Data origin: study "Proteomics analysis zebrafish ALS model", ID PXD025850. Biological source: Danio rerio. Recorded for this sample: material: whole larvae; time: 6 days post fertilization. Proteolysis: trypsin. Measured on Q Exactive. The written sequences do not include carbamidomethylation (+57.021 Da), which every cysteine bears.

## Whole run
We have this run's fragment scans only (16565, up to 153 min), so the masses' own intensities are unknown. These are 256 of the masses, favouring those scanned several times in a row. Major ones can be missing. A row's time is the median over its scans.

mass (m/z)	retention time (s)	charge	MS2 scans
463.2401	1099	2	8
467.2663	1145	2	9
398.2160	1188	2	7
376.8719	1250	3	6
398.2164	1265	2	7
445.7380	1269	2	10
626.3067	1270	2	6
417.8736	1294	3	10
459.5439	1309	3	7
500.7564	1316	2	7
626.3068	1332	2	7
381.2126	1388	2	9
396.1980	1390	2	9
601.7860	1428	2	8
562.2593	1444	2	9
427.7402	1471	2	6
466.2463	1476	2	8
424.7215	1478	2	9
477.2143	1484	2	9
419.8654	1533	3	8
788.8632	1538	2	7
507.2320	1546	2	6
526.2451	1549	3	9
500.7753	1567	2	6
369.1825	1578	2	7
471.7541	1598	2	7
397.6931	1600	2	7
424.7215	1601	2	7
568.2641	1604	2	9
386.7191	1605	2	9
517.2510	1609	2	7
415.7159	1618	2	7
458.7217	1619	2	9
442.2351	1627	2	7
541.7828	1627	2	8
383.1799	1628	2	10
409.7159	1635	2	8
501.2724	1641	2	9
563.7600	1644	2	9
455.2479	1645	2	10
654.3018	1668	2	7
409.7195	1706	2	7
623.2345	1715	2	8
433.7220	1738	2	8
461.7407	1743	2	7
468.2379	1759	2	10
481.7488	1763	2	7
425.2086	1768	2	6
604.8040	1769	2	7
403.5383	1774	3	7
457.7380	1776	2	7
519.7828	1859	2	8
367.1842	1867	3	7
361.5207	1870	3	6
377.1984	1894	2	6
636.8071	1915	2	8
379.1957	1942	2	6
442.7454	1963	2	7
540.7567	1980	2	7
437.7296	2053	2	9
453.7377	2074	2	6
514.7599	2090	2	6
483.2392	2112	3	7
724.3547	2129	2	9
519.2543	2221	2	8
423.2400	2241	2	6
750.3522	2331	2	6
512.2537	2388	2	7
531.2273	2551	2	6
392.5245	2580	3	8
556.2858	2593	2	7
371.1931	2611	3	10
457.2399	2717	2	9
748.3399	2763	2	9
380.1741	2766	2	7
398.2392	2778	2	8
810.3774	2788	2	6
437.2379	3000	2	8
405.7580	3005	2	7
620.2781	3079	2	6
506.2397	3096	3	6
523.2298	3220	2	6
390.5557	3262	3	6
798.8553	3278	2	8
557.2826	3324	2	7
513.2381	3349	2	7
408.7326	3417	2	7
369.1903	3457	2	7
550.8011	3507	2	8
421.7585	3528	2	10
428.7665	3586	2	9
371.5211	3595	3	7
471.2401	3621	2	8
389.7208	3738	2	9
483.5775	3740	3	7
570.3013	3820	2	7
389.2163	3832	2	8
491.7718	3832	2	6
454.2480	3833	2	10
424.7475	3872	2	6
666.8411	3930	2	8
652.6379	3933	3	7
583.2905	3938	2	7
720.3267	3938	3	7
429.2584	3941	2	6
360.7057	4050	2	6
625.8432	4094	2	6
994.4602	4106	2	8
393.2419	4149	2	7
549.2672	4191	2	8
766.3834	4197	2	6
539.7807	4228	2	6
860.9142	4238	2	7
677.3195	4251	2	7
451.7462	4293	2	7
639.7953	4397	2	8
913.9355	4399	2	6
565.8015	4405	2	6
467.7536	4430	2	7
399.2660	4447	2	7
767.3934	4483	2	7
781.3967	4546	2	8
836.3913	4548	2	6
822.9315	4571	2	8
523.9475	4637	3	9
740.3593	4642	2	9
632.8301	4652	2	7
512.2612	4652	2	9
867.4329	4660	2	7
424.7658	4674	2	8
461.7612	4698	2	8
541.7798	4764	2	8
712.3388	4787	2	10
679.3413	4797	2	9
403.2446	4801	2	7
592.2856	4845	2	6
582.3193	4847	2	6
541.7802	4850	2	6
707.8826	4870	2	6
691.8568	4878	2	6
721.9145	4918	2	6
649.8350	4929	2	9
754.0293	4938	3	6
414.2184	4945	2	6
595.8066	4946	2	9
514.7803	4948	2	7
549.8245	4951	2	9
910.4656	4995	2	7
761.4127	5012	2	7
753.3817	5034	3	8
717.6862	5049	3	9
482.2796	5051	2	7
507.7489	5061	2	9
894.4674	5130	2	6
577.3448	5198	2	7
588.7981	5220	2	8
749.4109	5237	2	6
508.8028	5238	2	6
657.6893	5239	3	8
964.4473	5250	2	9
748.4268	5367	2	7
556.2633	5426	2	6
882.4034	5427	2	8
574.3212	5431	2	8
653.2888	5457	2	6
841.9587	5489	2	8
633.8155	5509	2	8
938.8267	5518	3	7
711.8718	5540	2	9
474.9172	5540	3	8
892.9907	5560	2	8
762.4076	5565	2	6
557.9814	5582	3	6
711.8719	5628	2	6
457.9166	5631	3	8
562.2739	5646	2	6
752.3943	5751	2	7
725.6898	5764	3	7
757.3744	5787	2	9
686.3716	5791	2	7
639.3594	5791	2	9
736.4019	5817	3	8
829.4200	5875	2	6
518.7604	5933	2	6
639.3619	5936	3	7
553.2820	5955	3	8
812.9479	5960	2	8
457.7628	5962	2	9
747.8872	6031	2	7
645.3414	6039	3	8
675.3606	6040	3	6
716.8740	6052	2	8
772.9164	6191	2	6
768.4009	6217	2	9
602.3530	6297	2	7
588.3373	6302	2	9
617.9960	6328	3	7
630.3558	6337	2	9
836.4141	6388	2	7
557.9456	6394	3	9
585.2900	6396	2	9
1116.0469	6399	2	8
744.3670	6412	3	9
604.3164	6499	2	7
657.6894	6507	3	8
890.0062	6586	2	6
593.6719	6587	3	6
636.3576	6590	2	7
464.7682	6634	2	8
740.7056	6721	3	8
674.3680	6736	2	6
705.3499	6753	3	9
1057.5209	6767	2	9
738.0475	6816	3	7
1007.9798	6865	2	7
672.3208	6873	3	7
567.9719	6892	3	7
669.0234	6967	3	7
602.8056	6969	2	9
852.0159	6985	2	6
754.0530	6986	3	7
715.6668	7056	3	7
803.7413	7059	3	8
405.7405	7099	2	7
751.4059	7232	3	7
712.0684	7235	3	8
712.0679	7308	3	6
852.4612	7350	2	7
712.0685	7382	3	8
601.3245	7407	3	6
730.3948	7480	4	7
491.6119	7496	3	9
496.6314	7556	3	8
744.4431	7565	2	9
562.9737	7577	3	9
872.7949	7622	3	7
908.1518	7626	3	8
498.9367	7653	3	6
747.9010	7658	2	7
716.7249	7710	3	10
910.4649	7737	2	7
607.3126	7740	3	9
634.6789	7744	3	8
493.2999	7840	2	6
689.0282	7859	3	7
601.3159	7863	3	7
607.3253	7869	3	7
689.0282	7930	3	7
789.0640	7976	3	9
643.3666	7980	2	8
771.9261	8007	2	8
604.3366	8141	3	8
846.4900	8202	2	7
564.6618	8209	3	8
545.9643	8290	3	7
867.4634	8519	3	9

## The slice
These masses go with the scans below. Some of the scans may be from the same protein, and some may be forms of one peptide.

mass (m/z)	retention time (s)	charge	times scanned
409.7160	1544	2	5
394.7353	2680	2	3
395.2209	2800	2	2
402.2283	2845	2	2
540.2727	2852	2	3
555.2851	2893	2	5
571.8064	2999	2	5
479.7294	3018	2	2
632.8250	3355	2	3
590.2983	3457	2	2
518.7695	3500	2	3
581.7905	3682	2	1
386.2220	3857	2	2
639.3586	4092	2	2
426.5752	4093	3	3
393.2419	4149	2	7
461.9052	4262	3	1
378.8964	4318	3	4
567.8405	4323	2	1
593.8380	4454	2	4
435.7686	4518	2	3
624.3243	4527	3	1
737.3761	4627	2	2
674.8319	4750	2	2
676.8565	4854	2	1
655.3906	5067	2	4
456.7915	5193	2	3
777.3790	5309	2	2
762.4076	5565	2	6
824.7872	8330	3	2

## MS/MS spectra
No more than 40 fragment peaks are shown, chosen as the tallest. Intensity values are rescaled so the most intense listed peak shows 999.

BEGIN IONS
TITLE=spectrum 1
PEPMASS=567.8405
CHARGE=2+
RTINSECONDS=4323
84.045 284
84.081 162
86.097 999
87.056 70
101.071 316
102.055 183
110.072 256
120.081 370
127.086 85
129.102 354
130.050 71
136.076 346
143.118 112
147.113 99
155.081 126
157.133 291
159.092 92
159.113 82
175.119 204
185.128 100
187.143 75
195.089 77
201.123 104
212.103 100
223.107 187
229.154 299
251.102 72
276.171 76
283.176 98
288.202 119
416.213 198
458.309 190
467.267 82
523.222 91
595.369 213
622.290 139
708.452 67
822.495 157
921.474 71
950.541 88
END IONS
Candidates, best first:
#1 ALQNLHGLLR (99%)
Ions assigned: 175.119: y1+; 288.202: y2+; 458.309: y4+; 595.369: y5+; 708.452: y6+; 822.495: y7+; 185.128: b2+; 467.267: y8-NH3++; 157.133: a2+; 84.045: immonium Q-NH3; 86.097: immonium L/I; 87.056: immonium N; 101.071: immonium Q; 110.072: immonium H

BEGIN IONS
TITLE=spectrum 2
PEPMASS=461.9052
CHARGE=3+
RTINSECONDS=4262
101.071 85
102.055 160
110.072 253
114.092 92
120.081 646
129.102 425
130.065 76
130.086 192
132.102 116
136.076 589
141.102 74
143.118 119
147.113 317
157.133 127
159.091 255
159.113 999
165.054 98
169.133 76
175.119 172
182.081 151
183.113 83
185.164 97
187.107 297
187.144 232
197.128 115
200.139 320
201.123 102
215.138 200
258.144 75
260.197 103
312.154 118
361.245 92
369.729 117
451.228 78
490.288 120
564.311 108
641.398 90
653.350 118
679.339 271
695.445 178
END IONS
Candidates, best first:
#1 SVLTDNTYETLK (99%)
Ions assigned: 147.113: y1+; 260.197: y2+; 361.245: y3+; 490.288: y4+; 653.350: y5+; 187.107: b2+; 129.102: y1-H2O+; 130.086: y1-NH3+; 159.113: a2+; 102.055: immonium E; 136.076: immonium Y

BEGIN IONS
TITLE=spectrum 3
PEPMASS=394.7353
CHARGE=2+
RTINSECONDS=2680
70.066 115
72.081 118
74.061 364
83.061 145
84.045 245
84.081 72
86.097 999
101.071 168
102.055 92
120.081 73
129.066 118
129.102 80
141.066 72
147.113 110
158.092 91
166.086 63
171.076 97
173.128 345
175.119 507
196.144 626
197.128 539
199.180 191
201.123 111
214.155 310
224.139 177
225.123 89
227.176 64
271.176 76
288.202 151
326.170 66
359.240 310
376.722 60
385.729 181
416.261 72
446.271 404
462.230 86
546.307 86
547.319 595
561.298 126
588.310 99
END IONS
Candidates, best first:
#1 QLTSAIR (99%)
Ions assigned: 175.119: y1+; 288.202: y2+; 359.240: y3+; 446.271: y4+; 547.319: y5+; 158.092: y1-NH3+; 271.176: y2-NH3+; 224.139: b2-H2O+; 225.123: b2-NH3+; 326.170: b3-NH3+; 101.071: a1+; 214.155: a2+; 385.729: parent-H2O++; 74.061: immonium T; 84.045: immonium Q-NH3; 86.097: immonium L/I

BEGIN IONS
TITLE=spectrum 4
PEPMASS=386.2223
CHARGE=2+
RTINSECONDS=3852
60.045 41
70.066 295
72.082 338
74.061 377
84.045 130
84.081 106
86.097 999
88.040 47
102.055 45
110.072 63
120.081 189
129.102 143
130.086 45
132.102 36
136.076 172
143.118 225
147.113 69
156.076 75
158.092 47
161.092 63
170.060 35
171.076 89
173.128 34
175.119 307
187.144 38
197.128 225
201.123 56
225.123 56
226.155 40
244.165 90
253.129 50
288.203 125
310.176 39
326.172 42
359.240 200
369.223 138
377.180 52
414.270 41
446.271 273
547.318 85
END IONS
Relative to scan 3, this peptide measures about 17.03 Da lighter. The peaks in common include that scan's y1+, y2+, y3+, y4+ and y5+.
Candidates, best first:
#1 [Gln->pyro-Glu]-QLTSAIR (98%)
Ions assigned: 175.119: y1+; 288.203: y2+; 359.240: y3+; 446.271: y4+; 547.318: y5+; 225.123: b2+; 326.172: b3+; 158.092: y1-NH3+; 84.045: a1+; 197.128: a2+; 60.045: immonium S; 74.061: immonium T; 86.097: immonium L/I

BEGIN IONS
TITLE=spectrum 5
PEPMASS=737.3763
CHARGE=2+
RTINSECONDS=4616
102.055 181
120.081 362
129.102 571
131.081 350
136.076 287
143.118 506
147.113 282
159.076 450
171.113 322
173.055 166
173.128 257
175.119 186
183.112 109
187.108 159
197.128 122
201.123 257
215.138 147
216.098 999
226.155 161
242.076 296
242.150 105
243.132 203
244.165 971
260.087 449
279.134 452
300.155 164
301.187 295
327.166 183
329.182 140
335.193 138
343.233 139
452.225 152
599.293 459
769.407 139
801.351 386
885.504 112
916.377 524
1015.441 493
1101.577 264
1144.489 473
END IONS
Candidates, best first:
#1 GDSLSENVDLTVPK (99%)
Ions assigned: 147.113: y1+; 244.165: y2+; 343.233: y3+; 885.504: y8+; 1101.577: y10+; 173.055: b2+; 260.087: b3+; 129.102: y1-H2O+; 226.155: y2-H2O+; 242.076: b3-H2O+; 102.055: immonium E
Likely co-fragmented peptide: SAGLEVDSDFGGYR, 2+, precursor 736.83. Ions: 159.076: b2+; 175.119: y1+; 216.098: b3+; 329.182: b4+; 452.225: y4+; 599.293: y5+; 801.351: y7+; 916.377: y8+; 1015.441: y9+; 1144.489: y10+

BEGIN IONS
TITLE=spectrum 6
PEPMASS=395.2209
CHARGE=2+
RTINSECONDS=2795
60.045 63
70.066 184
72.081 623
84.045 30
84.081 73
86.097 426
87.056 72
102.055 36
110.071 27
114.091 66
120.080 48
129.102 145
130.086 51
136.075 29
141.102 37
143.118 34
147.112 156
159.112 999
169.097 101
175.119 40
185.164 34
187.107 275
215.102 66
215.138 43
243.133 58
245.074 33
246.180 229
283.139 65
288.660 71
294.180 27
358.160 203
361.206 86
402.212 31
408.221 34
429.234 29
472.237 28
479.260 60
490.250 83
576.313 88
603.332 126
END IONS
Candidates, best first:
#1 SVIEDVK (99%)
Ions assigned: 147.112: y1+; 246.180: y2+; 361.206: y3+; 490.250: y4+; 603.332: y5+; 187.107: b2+; 429.234: b4+; 129.102: y1-H2O+; 130.086: y1-NH3+; 472.237: y4-H2O+; 169.097: b2-H2O+; 60.045: a1+; 159.112: a2+; 215.102: internal DV; 215.138: internal IE-CO; 243.133: internal IE; 245.074: internal ED; 358.160: internal IED; 72.081: immonium V; 84.045: immonium E-H2O; 84.081: immonium K-NH3; 86.097: immonium L/I; 102.055: immonium E

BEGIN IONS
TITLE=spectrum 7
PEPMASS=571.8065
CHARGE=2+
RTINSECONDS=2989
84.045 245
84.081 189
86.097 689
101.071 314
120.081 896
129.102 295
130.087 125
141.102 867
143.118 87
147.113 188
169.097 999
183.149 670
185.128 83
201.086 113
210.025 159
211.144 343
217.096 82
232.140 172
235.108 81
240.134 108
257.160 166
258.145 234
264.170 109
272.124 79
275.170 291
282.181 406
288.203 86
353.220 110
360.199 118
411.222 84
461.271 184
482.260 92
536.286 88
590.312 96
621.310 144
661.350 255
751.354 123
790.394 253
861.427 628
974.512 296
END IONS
Candidates, best first:
#1 APLAEAESVQK (99%)
Ions assigned: 147.113: y1+; 275.170: y2+; 461.271: y4+; 590.312: y5+; 661.350: y6+; 790.394: y7+; 861.427: y8+; 974.512: y9+; 536.286: y10++; 169.097: b2+; 282.181: b3+; 353.220: b4+; 482.260: b5+; 129.102: y1-H2O+; 130.087: y1-NH3+; 257.160: y2-H2O+; 258.145: y2-NH3+; 264.170: b3-H2O+; 751.354: b8-H2O+; 141.102: a2+; 183.149: internal PL-CO; 185.128: internal LA; 201.086: internal AE; 211.144: internal PL; 272.124: internal AEA; 411.222: internal PLAE; 84.045: immonium E-H2O; 84.081: immonium K-NH3; 86.097: immonium L/I; 101.071: immonium Q

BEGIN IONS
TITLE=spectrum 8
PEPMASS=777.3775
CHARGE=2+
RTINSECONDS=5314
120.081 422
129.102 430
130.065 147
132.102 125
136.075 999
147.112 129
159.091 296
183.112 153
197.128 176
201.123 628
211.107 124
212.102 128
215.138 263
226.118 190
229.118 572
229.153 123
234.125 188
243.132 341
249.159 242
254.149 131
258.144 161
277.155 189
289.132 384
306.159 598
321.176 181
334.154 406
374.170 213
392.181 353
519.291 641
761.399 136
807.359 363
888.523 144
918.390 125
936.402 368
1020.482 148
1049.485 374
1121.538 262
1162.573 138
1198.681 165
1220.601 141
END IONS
Candidates, best first:
#1 EVYLLEGENWSSK (99%)
Ions assigned: 147.112: y1+; 321.176: y3+; 807.359: y7+; 936.402: y8+; 1049.485: y9+; 1162.573: y10+; 229.118: b2+; 392.181: b3+; 129.102: y1-H2O+; 918.390: y8-H2O+; 211.107: b2-H2O+; 374.170: b3-H2O+; 201.123: a2+; 215.138: internal LE-CO; 243.132: internal LE; 249.159: internal YL-CO; 277.155: internal YL; 136.075: immonium Y; 159.091: immonium W

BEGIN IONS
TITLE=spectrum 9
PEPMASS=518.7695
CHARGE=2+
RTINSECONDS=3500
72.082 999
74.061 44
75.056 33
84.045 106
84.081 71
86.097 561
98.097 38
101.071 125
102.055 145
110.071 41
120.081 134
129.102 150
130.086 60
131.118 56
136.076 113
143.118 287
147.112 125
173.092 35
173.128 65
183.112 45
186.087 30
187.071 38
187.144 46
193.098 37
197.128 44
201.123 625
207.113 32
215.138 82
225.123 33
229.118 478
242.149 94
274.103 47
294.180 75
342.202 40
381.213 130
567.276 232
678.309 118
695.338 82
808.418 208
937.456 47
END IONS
Candidates, best first:
#1 VELQGESFK (99%)
Ions assigned: 147.112: y1+; 294.180: y2+; 381.213: y3+; 567.276: y5+; 695.338: y6+; 808.418: y7+; 937.456: y8+; 229.118: b2+; 342.202: b3+; 129.102: y1-H2O+; 130.086: y1-NH3+; 678.309: y6-NH3+; 201.123: a2+; 186.087: internal QG; 187.071: internal GE; 242.149: internal LQ; 274.103: internal GES; 72.082: immonium V; 84.045: immonium E-H2O; 84.081: immonium K-NH3; 86.097: immonium L/I; 101.071: immonium Q; 102.055: immonium E; 120.081: immonium F

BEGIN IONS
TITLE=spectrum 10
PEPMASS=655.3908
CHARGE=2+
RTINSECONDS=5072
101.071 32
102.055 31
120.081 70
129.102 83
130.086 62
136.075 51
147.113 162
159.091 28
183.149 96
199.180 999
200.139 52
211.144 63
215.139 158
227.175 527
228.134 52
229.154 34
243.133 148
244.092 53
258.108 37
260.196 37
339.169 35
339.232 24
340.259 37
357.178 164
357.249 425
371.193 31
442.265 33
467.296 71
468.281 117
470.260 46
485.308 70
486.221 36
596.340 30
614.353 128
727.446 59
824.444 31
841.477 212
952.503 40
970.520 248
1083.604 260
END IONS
Candidates, best first:
#1 LIIENIEQPIK (50%)
#2 LIIENIEQPLK (50%)
The sequence fits with Ile and with Leu.
Ions assigned (top candidate): 147.113: y1+; 260.196: y2+; 357.249: y3+; 485.308: y4+; 614.353: y5+; 841.477: y7+; 970.520: y8+; 1083.604: y9+; 227.175: b2+; 340.259: b3+; 129.102: y1-H2O+; 130.086: y1-NH3+; 467.296: y4-H2O+; 468.281: y4-NH3+; 596.340: y5-H2O+; 824.444: y7-NH3+; 952.503: y8-H2O+; 199.180: a2+; 183.149: internal PI-CO; 200.139: internal NI-CO; 211.144: internal PI; 215.139: internal IE-CO; 228.134: internal NI; 243.133: internal IE; 244.092: internal EN; 258.108: internal EQ; 339.169: internal IEN-H2O; 357.178: internal IEN; 371.193: internal IEQ; 470.260: internal IIEN; 486.221: internal ENIE; 101.071: immonium Q; 102.055: immonium E

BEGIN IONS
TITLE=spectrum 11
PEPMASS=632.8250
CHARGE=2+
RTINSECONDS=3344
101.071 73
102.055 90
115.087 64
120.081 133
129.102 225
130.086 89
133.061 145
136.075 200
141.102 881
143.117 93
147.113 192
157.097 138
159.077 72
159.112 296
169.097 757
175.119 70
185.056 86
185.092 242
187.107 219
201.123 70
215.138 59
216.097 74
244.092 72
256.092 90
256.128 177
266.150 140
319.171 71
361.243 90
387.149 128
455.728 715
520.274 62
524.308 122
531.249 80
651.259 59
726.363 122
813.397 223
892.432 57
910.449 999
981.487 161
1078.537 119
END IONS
Candidates, best first:
#1 VSPAPSSDYTLK (99%)
Ions assigned: 147.113: y1+; 361.243: y3+; 524.308: y4+; 726.363: y6+; 813.397: y7+; 910.449: y8+; 455.728: y8++; 981.487: y9+; 1078.537: y10+; 187.107: b2+; 129.102: y1-H2O+; 130.086: y1-NH3+; 892.432: y8-H2O+; 169.097: b2-H2O+; 266.150: b3-H2O+; 159.112: a2+; 157.097: internal SP-CO; 185.092: internal SP; 215.138: internal TL; 256.128: internal SPA; 387.149: internal PSSD; 651.259: internal PSSDYT; 136.075: immonium Y

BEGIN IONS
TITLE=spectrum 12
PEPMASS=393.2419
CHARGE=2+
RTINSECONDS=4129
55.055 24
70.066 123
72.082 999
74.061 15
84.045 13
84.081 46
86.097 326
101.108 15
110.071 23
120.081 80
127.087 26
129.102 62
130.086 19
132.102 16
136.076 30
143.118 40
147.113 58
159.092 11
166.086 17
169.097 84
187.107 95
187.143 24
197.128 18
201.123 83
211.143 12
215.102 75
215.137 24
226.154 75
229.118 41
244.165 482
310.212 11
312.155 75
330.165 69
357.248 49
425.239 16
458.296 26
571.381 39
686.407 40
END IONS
Candidates, best first:
#1 VDLTLPK (99%)
Ions assigned: 147.113: y1+; 244.165: y2+; 357.248: y3+; 458.296: y4+; 571.381: y5+; 686.407: y6+; 215.102: b2+; 129.102: y1-H2O+; 130.086: y1-NH3+; 226.154: y2-H2O+; 187.107: a2+; 187.143: internal LT-CO; 197.128: internal LT-H2O; 201.123: internal DL-CO; 211.143: internal LP; 215.137: internal LT; 229.118: internal DL; 312.155: internal DLT-H2O; 330.165: internal DLT; 70.066: immonium P; 72.082: immonium V; 74.061: immonium T; 84.081: immonium K-NH3; 86.097: immonium L/I; 101.108: immonium K

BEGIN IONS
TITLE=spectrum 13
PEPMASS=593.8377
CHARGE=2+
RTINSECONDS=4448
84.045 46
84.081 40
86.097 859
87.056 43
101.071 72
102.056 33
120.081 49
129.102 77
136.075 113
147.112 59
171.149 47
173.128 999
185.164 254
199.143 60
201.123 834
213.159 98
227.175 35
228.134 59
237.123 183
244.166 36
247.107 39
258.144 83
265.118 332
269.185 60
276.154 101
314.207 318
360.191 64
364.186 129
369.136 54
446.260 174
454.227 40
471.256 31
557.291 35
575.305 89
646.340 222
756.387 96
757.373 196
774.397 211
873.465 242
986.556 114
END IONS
Candidates, best first:
#1 SLLVQAEGIEK (99%)
Ions assigned: 147.112: y1+; 276.154: y2+; 446.260: y4+; 575.305: y5+; 646.340: y6+; 774.397: y7+; 873.465: y8+; 986.556: y9+; 201.123: b2+; 314.207: b3+; 129.102: y1-H2O+; 258.144: y2-H2O+; 557.291: y5-H2O+; 756.387: y7-H2O+; 757.373: y7-NH3+; 173.128: a2+; 185.164: internal LV-CO; 213.159: internal LV; 227.175: internal LL; 228.134: internal VQ; 84.045: immonium E-H2O; 84.081: immonium K-NH3; 86.097: immonium L/I; 101.071: immonium Q; 102.056: immonium E

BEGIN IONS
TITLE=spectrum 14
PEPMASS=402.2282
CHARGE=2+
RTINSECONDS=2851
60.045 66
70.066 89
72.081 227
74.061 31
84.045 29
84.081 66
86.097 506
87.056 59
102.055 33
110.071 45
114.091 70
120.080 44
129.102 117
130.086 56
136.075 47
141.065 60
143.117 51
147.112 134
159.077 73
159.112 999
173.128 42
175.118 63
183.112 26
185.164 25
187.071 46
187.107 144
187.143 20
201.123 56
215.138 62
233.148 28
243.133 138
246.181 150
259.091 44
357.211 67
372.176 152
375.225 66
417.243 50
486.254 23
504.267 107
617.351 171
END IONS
Candidates, best first:
#1 SVIEEVK (99%)
Ions assigned: 147.112: y1+; 246.181: y2+; 375.225: y3+; 504.267: y4+; 617.351: y5+; 187.107: b2+; 129.102: y1-H2O+; 130.086: y1-NH3+; 357.211: y3-H2O+; 486.254: y4-H2O+; 60.045: a1+; 159.112: a2+; 215.138: internal IE-CO; 243.133: internal IE; 259.091: internal EE; 372.176: internal IEE; 72.081: immonium V; 84.045: immonium E-H2O; 84.081: immonium K-NH3; 86.097: immonium L/I; 102.055: immonium E

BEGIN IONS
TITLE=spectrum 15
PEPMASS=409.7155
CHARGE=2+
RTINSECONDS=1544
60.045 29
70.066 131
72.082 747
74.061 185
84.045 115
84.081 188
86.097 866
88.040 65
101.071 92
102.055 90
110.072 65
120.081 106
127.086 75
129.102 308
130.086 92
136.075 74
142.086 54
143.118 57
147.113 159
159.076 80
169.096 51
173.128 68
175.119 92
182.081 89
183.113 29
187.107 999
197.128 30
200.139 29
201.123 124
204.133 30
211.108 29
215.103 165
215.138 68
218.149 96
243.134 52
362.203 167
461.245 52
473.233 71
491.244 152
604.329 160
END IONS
Candidates, best first:
#1 DVIEGSAK (99%)
Ions assigned: 147.113: y1+; 218.149: y2+; 362.203: y4+; 491.244: y5+; 604.329: y6+; 215.103: b2+; 129.102: y1-H2O+; 130.086: y1-NH3+; 200.139: y2-H2O+; 201.123: y2-NH3+; 473.233: y5-H2O+; 88.040: a1+; 187.107: a2+; 159.076: internal SA; 215.138: internal IE-CO; 243.134: internal IE; 60.045: immonium S; 72.082: immonium V; 84.045: immonium E-H2O; 84.081: immonium K-NH3; 86.097: immonium L/I; 102.055: immonium E

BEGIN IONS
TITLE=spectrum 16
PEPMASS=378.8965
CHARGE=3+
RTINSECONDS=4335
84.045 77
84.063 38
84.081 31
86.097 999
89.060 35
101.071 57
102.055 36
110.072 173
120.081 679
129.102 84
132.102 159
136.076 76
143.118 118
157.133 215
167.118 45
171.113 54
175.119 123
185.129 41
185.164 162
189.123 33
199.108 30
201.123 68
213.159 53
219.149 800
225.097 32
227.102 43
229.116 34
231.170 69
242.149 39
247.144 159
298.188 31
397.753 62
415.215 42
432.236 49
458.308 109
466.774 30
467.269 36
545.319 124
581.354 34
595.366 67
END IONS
Same neutral mass as scan 1, at another charge and at about the same time. Shared peaks include that scan's b2+, y1+, y4+ and y5+.
Candidates, best first:
#1 ALQNLHGLLR (90%)
Ions assigned: 175.119: y1+; 458.308: y4+; 595.366: y5+; 298.188: y5++; 185.129: b2+; 467.269: y8-NH3++; 167.118: b2-H2O+; 157.133: a2+; 84.045: immonium Q-NH3; 86.097: immonium L/I; 101.071: immonium Q; 110.072: immonium H

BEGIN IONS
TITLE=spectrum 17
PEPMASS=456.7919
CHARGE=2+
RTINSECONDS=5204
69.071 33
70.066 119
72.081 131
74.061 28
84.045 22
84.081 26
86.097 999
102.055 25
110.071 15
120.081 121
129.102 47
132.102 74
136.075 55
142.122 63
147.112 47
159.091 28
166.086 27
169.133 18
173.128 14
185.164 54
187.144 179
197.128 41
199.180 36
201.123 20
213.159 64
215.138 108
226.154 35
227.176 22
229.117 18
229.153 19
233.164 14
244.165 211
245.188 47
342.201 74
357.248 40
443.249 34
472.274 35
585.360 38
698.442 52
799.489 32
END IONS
Candidates, best first:
#1 ITLIDLPK (99%)
Ions assigned: 147.112: y1+; 244.165: y2+; 357.248: y3+; 472.274: y4+; 585.360: y5+; 698.442: y6+; 799.489: y7+; 215.138: b2+; 129.102: y1-H2O+; 226.154: y2-H2O+; 197.128: b2-H2O+; 187.144: a2+; 199.180: internal LI-CO; 201.123: internal ID-CO; 227.176: internal LI; 229.117: internal ID; 342.201: internal LID; 443.249: internal TLID; 70.066: immonium P; 74.061: immonium T; 84.081: immonium K-NH3; 86.097: immonium L/I

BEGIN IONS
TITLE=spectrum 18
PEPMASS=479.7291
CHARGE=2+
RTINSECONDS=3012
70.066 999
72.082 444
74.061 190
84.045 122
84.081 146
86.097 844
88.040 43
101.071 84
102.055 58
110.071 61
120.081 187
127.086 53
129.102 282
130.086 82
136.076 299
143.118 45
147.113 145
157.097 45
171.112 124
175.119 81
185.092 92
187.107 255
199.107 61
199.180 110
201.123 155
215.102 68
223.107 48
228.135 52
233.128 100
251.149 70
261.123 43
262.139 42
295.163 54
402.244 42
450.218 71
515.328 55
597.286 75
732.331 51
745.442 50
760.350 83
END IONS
Candidates, best first:
#1 TPYFSTDK (99%)
Ions assigned: 147.113: y1+; 262.139: y2+; 450.218: y4+; 597.286: y5+; 760.350: y6+; 199.107: b2+; 129.102: y1-H2O+; 130.086: y1-NH3+; 74.061: a1+; 171.112: a2+; 70.066: immonium P; 84.081: immonium K-NH3; 88.040: immonium D; 120.081: immonium F; 136.076: immonium Y

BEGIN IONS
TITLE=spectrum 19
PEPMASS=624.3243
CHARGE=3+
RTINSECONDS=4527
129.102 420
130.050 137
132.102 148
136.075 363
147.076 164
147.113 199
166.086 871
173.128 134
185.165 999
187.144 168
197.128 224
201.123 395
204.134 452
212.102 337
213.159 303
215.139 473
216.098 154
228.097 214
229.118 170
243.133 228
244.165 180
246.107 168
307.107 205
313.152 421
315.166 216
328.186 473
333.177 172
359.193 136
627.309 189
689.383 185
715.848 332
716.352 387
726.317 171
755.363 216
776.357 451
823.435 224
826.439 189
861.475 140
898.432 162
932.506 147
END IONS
Candidates, best first:
#1 VIDLPNTYEHGSVIEGK (99%)
Ions assigned: 147.113: y1+; 204.134: y2+; 333.177: y3+; 689.383: y7+; 826.439: y8+; 715.848: y13++; 213.159: b2+; 328.186: b3+; 129.102: y1-H2O+; 315.166: y3-H2O+; 185.165: a2+; 313.152: internal PNT; 136.075: immonium Y; 716.352: y13++ isotope

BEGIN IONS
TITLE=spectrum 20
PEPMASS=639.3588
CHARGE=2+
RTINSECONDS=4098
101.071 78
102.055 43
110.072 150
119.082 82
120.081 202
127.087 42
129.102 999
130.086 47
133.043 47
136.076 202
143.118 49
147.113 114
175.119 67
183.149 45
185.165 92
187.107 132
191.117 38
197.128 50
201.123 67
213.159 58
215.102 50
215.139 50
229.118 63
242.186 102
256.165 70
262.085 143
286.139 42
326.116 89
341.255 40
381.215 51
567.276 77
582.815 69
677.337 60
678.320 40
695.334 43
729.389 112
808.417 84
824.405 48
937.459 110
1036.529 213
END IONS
Relative to scan 9, this peptide measures about 241.18 Da heavier. Recurring here: scan 9's y1+, y3+, y5+, y6+, y7+ and y8+.
Candidates, best first:
#1 IKVELQGESFK (99%)
Ions assigned: 147.113: y1+; 381.215: y3+; 567.276: y5+; 695.334: y6+; 808.417: y7+; 937.459: y8+; 1036.529: y9+; 582.815: y10++; 242.186: b2+; 341.255: b3+; 129.102: y1-H2O+; 130.086: y1-NH3+; 101.071: immonium Q; 102.055: immonium E; 120.081: immonium F

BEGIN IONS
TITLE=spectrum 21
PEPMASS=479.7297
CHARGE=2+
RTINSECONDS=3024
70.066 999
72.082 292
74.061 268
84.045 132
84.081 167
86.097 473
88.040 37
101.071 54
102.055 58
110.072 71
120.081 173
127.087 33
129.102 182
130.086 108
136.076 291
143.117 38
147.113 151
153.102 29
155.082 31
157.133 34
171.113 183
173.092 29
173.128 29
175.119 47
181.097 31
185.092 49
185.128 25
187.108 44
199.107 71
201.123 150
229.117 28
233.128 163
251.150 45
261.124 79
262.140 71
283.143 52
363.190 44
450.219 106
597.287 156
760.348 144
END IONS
The same precursor as scan 18 and at about the same time. Shared peaks include that scan's b2+, y1+, y2+, y4+, y5+ and y6+.
Candidates, best first:
#1 TPYFSTDK (99%)
Ions assigned: 147.113: y1+; 262.140: y2+; 363.190: y3+; 450.219: y4+; 597.287: y5+; 760.348: y6+; 199.107: b2+; 129.102: y1-H2O+; 130.086: y1-NH3+; 181.097: b2-H2O+; 74.061: a1+; 171.113: a2+; 233.128: internal PY-CO; 261.124: internal PY; 70.066: immonium P; 84.081: immonium K-NH3; 88.040: immonium D; 120.081: immonium F; 136.076: immonium Y

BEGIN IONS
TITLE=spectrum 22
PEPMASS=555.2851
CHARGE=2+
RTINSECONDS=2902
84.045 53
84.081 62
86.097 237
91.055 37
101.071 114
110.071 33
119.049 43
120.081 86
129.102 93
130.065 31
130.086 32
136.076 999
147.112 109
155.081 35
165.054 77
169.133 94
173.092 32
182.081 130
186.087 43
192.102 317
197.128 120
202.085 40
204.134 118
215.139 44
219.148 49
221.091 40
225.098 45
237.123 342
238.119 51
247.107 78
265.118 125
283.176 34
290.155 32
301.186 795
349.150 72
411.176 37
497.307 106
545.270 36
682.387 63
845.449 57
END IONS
Candidates, best first:
#1 YTYGQPVPGK (99%)
Ions assigned: 147.112: y1+; 204.134: y2+; 301.186: y3+; 497.307: y5+; 682.387: y7+; 845.449: y8+; 265.118: b2+; 129.102: y1-H2O+; 130.086: y1-NH3+; 283.176: y3-H2O+; 247.107: b2-H2O+; 237.123: a2+; 155.081: internal PG; 169.133: internal PV-CO; 186.087: internal GQ; 197.128: internal PV; 221.091: internal YG; 349.150: internal YGQ; 84.045: immonium Q-NH3; 84.081: immonium K-NH3; 101.071: immonium Q; 136.076: immonium Y

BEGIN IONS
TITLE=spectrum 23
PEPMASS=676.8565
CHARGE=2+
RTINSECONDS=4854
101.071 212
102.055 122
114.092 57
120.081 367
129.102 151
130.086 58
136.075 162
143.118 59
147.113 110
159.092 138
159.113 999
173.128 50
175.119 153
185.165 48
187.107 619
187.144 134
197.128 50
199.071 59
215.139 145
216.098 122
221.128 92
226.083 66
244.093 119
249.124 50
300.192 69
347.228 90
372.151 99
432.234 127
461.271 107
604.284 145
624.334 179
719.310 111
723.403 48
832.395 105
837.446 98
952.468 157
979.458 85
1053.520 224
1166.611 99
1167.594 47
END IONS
Candidates, best first:
#1 SVLTDNVYNSLK (99%)
Ions assigned: 147.113: y1+; 347.228: y3+; 461.271: y4+; 624.334: y5+; 723.403: y6+; 837.446: y7+; 952.468: y8+; 1053.520: y9+; 1166.611: y10+; 187.107: b2+; 300.192: b3+; 129.102: y1-H2O+; 130.086: y1-NH3+; 159.113: a2+; 187.144: internal LT-CO; 197.128: internal LT-H2O; 215.139: internal LT; 136.075: immonium Y

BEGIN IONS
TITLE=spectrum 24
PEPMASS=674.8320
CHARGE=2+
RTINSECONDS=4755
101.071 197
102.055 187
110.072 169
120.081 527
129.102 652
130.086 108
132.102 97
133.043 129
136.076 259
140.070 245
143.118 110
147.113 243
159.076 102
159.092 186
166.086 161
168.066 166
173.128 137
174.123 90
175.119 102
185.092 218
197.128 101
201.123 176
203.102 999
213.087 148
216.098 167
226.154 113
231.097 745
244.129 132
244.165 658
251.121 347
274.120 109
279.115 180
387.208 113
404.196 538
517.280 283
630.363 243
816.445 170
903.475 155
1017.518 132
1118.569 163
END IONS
Candidates, best first:
#1 TETNSWLLCPK (99%)
Ions assigned: 147.113: y1+; 244.165: y2+; 404.196: y3+; 517.280: y4+; 630.363: y5+; 816.445: y6+; 903.475: y7+; 1017.518: y8+; 1118.569: y9+; 231.097: b2+; 129.102: y1-H2O+; 130.086: y1-NH3+; 226.154: y2-H2O+; 213.087: b2-H2O+; 203.102: a2+; 216.098: internal TN; 274.120: internal SW; 387.208: internal LLC; 102.055: immonium E; 133.043: immonium C(cam); 159.092: immonium W

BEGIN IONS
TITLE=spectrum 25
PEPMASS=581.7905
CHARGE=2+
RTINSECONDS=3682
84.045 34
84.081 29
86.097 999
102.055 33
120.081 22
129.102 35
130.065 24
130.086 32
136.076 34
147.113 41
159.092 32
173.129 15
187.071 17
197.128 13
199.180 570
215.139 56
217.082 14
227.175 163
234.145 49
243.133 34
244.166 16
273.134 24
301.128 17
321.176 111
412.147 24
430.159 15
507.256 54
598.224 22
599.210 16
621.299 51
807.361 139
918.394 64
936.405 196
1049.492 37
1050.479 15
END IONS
Against scan 8, this peptide measures about 391.17 Da lighter. Recurring here: that scan's y1+, y3+, y7+, y8+ and y9+.
Candidates, best first:
#1 LLEGENWSSK (99%)
Ions assigned: 147.113: y1+; 234.145: y2+; 321.176: y3+; 507.256: y4+; 621.299: y5+; 807.361: y7+; 936.405: y8+; 1049.492: y9+; 227.175: b2+; 129.102: y1-H2O+; 130.086: y1-NH3+; 918.394: y8-H2O+; 199.180: a2+; 187.071: internal EG; 215.139: internal LE-CO; 243.133: internal LE; 273.134: internal NW-CO; 301.128: internal NW; 430.159: internal EGEN; 84.045: immonium E-H2O; 84.081: immonium K-NH3; 86.097: immonium L/I; 102.055: immonium E; 159.092: immonium W

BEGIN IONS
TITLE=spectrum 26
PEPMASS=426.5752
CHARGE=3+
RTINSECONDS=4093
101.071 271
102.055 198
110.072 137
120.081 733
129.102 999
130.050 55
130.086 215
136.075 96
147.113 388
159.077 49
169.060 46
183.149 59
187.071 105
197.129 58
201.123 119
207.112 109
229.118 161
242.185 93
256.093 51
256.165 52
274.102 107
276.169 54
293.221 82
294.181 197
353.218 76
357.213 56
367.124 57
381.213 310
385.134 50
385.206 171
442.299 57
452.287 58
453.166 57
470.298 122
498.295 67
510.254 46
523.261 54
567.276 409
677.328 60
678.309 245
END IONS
The same neutral mass as scan 20, in a different charge state and at about the same time. The peaks in common include that scan's b2+, y1+, y3+ and y5+.
Candidates, best first:
#1 IKVELQGESFK (99%)
Ions assigned: 147.113: y1+; 294.181: y2+; 381.213: y3+; 510.254: y4+; 567.276: y5+; 242.185: b2+; 470.298: b4+; 129.102: y1-H2O+; 130.086: y1-NH3+; 276.169: y2-H2O+; 677.328: y6-H2O+; 678.309: y6-NH3+; 452.287: b4-H2O+; 442.299: a4+; 159.077: internal GE-CO; 169.060: internal GE-H2O; 187.071: internal GE; 201.123: internal VE-CO; 229.118: internal VE; 256.093: internal GES-H2O; 274.102: internal GES; 357.213: internal KVE; 101.071: immonium Q; 102.055: immonium E; 120.081: immonium F

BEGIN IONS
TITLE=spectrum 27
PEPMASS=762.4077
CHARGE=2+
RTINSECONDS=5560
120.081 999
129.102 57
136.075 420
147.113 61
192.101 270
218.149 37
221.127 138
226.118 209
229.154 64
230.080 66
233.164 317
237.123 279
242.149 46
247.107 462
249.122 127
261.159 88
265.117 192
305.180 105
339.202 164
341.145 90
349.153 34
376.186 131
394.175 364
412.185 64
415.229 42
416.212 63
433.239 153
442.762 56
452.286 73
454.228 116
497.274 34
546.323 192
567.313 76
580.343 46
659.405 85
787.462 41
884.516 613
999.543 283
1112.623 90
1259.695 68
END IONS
Candidates, best first:
#1 YTFIDPQIIQSAK (99%)
Ions assigned: 147.113: y1+; 218.149: y2+; 305.180: y3+; 433.239: y4+; 546.323: y5+; 659.405: y6+; 787.462: y7+; 884.516: y8+; 442.762: y8++; 999.543: y9+; 1112.623: y10+; 1259.695: y11+; 265.117: b2+; 412.185: b3+; 129.102: y1-H2O+; 415.229: y4-H2O+; 416.212: y4-NH3+; 247.107: b2-H2O+; 394.175: b3-H2O+; 237.123: a2+; 221.127: internal TF-CO; 226.118: internal PQ; 233.164: internal FI-CO; 242.149: internal QI; 249.122: internal TF; 261.159: internal FI; 339.202: internal PQI; 341.145: internal DPQ; 376.186: internal FID; 452.286: internal PQII; 454.228: internal IDPQ; 580.343: internal PQIIQ; 120.081: immonium F; 136.075: immonium Y

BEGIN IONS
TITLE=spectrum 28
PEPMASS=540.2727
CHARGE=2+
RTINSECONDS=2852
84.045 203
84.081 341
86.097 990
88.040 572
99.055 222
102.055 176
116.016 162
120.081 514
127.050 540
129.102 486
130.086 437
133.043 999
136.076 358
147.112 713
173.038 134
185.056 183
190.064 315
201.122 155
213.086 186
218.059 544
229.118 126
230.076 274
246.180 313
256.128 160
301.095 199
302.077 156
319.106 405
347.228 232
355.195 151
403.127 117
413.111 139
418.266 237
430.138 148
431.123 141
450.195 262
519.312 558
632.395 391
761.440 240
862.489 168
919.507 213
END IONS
Candidates, best first:
#1 CGTEITATVK (99%)
Ions assigned: 147.112: y1+; 246.180: y2+; 347.228: y3+; 418.266: y4+; 519.312: y5+; 632.395: y6+; 761.440: y7+; 862.489: y8+; 919.507: y9+; 218.059: b2+; 319.106: b3+; 129.102: y1-H2O+; 130.086: y1-NH3+; 301.095: b3-H2O+; 430.138: b4-H2O+; 133.043: a1+; 190.064: a2+; 201.122: internal TV; 84.045: immonium E-H2O; 84.081: immonium K-NH3; 86.097: immonium L/I; 102.055: immonium E

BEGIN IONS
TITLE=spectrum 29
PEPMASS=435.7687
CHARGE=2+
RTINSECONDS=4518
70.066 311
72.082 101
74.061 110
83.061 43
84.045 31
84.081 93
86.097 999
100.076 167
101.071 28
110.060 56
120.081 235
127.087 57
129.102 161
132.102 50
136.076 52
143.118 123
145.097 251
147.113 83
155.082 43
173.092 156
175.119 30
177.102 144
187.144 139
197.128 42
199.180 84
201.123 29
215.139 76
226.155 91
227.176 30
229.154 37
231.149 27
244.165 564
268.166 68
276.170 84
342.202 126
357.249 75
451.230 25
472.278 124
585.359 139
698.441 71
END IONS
Candidates, best first:
#1 ATLIDLPK (99%)
Ions assigned: 147.113: y1+; 244.165: y2+; 357.249: y3+; 472.278: y4+; 585.359: y5+; 698.441: y6+; 173.092: b2+; 129.102: y1-H2O+; 226.155: y2-H2O+; 155.082: b2-H2O+; 268.166: b3-H2O+; 145.097: a2+; 187.144: internal TL-CO; 197.128: internal TL-H2O; 199.180: internal LI-CO; 215.139: internal TL; 227.176: internal LI; 342.202: internal LID; 70.066: immonium P; 74.061: immonium T; 84.081: immonium K-NH3; 86.097: immonium L/I

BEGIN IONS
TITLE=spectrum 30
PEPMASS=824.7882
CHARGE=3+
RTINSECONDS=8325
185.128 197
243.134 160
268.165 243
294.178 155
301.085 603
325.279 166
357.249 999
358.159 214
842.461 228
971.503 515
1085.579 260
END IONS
Candidates, best first:
#1 IATVYSPTLSELIIEDIEQPLK (60%)
Ions assigned: 357.249: y3+; 842.461: y7+; 971.503: y8+; 185.128: b2+; 1085.579: y19-NH3++; 268.165: b3-H2O+; 243.134: internal EL; 358.159: internal IED

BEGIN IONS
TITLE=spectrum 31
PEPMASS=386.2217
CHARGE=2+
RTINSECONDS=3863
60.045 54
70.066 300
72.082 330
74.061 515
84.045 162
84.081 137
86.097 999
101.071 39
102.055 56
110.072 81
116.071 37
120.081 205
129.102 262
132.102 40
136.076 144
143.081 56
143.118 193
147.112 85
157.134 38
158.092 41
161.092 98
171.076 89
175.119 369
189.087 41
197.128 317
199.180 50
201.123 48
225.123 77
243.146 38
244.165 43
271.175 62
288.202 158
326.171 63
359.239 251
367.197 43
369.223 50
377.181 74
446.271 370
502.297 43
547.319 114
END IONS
The same precursor as scan 4 and at about the same time. Recurring here: that scan's b2+, b3+, y1+, y2+, y3+, y4+ and y5+.
Candidates, best first:
#1 [Gln->pyro-Glu]-QLTSAIR (99%)
Ions assigned: 175.119: y1+; 288.202: y2+; 359.239: y3+; 446.271: y4+; 547.319: y5+; 225.123: b2+; 326.171: b3+; 158.092: y1-NH3+; 271.175: y2-NH3+; 84.045: a1+; 197.128: a2+; 161.092: internal TS-CO; 171.076: internal TS-H2O; 189.087: internal TS; 60.045: immonium S; 74.061: immonium T; 86.097: immonium L/I; 101.071: immonium Q

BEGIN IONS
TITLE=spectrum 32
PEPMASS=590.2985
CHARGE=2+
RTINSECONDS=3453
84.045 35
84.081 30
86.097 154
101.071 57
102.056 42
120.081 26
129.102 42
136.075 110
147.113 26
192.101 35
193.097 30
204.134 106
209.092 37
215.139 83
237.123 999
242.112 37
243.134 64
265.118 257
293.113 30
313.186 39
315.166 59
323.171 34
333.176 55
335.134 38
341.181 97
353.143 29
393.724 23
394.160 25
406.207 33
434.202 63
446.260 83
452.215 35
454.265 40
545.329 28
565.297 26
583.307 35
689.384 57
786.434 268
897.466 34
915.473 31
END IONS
Candidates, best first:
#1 TYEPGSVIEGK (99%)
Ions assigned: 147.113: y1+; 204.134: y2+; 333.176: y3+; 446.260: y4+; 545.329: y5+; 689.384: y7+; 786.434: y8+; 393.724: y8++; 915.473: y9+; 265.118: b2+; 394.160: b3+; 129.102: y1-H2O+; 315.166: y3-H2O+; 897.466: y9-H2O+; 237.123: a2+; 215.139: internal IE-CO; 242.112: internal PGS; 243.134: internal IE; 293.113: internal YE; 341.181: internal PGSV; 454.265: internal PGSVI; 583.307: internal PGSVIE; 84.045: immonium E-H2O; 84.081: immonium K-NH3; 86.097: immonium L/I; 102.056: immonium E; 136.075: immonium Y

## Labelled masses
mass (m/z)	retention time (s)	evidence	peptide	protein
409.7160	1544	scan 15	DVIEGSAK	a2m2e
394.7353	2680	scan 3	QLTSAIR	a2m2e
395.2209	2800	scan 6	SVIEDVK	a variant or close relative of a2m2e
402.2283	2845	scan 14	SVIEEVK	a2m2e
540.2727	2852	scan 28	CGTEITATVK	a2m2e
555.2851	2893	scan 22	YTYGQPVPGK	a2m2e
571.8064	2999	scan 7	APLAEAESVQK	a2m2e
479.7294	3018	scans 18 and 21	TPYFSTDK	a2m2e
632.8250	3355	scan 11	VSPAPSSDYTLK	a2m2e
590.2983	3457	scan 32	TYEPGSVIEGK	a2m2e
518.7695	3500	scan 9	VELQGESFK	a2m2e
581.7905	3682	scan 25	LLEGENWSSK	a2m2e
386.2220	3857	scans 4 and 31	[Gln->pyro-Glu]-QLTSAIR	a2m2e
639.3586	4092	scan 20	IKVELQGESFK	a2m2e
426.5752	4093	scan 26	IKVELQGESFK	a2m2e
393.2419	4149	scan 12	VDLTLPK	a2m2e
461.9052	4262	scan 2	SVLTDNTYETLK	a2m2e
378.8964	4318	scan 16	ALQNLHGLLR	a2m2e
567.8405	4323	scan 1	ALQNLHGLLR	a2m2e
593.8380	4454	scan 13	SLLVQAEGIEK	a2m2e
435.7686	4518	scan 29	ATLIDLPK	a variant or close relative of a2m2e
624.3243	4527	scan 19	VIDLPNTYEHGSVIEGK	a variant or close relative of a2m2e
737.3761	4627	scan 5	GDSLSENVDLTVPK	a variant or close relative of a2m2e
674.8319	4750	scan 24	TETNSWLLCPK	a2m2e
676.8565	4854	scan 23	SVLTDNVYNSLK	a variant or close relative of a2m2e
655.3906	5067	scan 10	LIIENIEQPIK (I or L uncertain)	a variant or close relative of a2m2e
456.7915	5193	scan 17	ITLIDLPK	a2m2e
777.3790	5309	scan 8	EVYLLEGENWSSK	a2m2e
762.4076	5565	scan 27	YTFIDPQIIQSAK	a2m2e
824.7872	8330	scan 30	IATVYSPTLSELIIEDIEQPLK (uncertain)	a2m2e, if the peptide is right

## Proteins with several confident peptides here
- Scans 1, 2, 3, 4, 5, 6, 7, 8, 9, 10, 11, 12, 13, 14, 15, 16, 17, 18, 19, 20, 21, 22, 23, 24, 25, 26, 27, 28, 29, 31 and 32: 26 peptides of Alpha-2 macroglobulin-like protein (a2m2e, B8QSI4) or of its close relatives. Scan 30 may belong here too.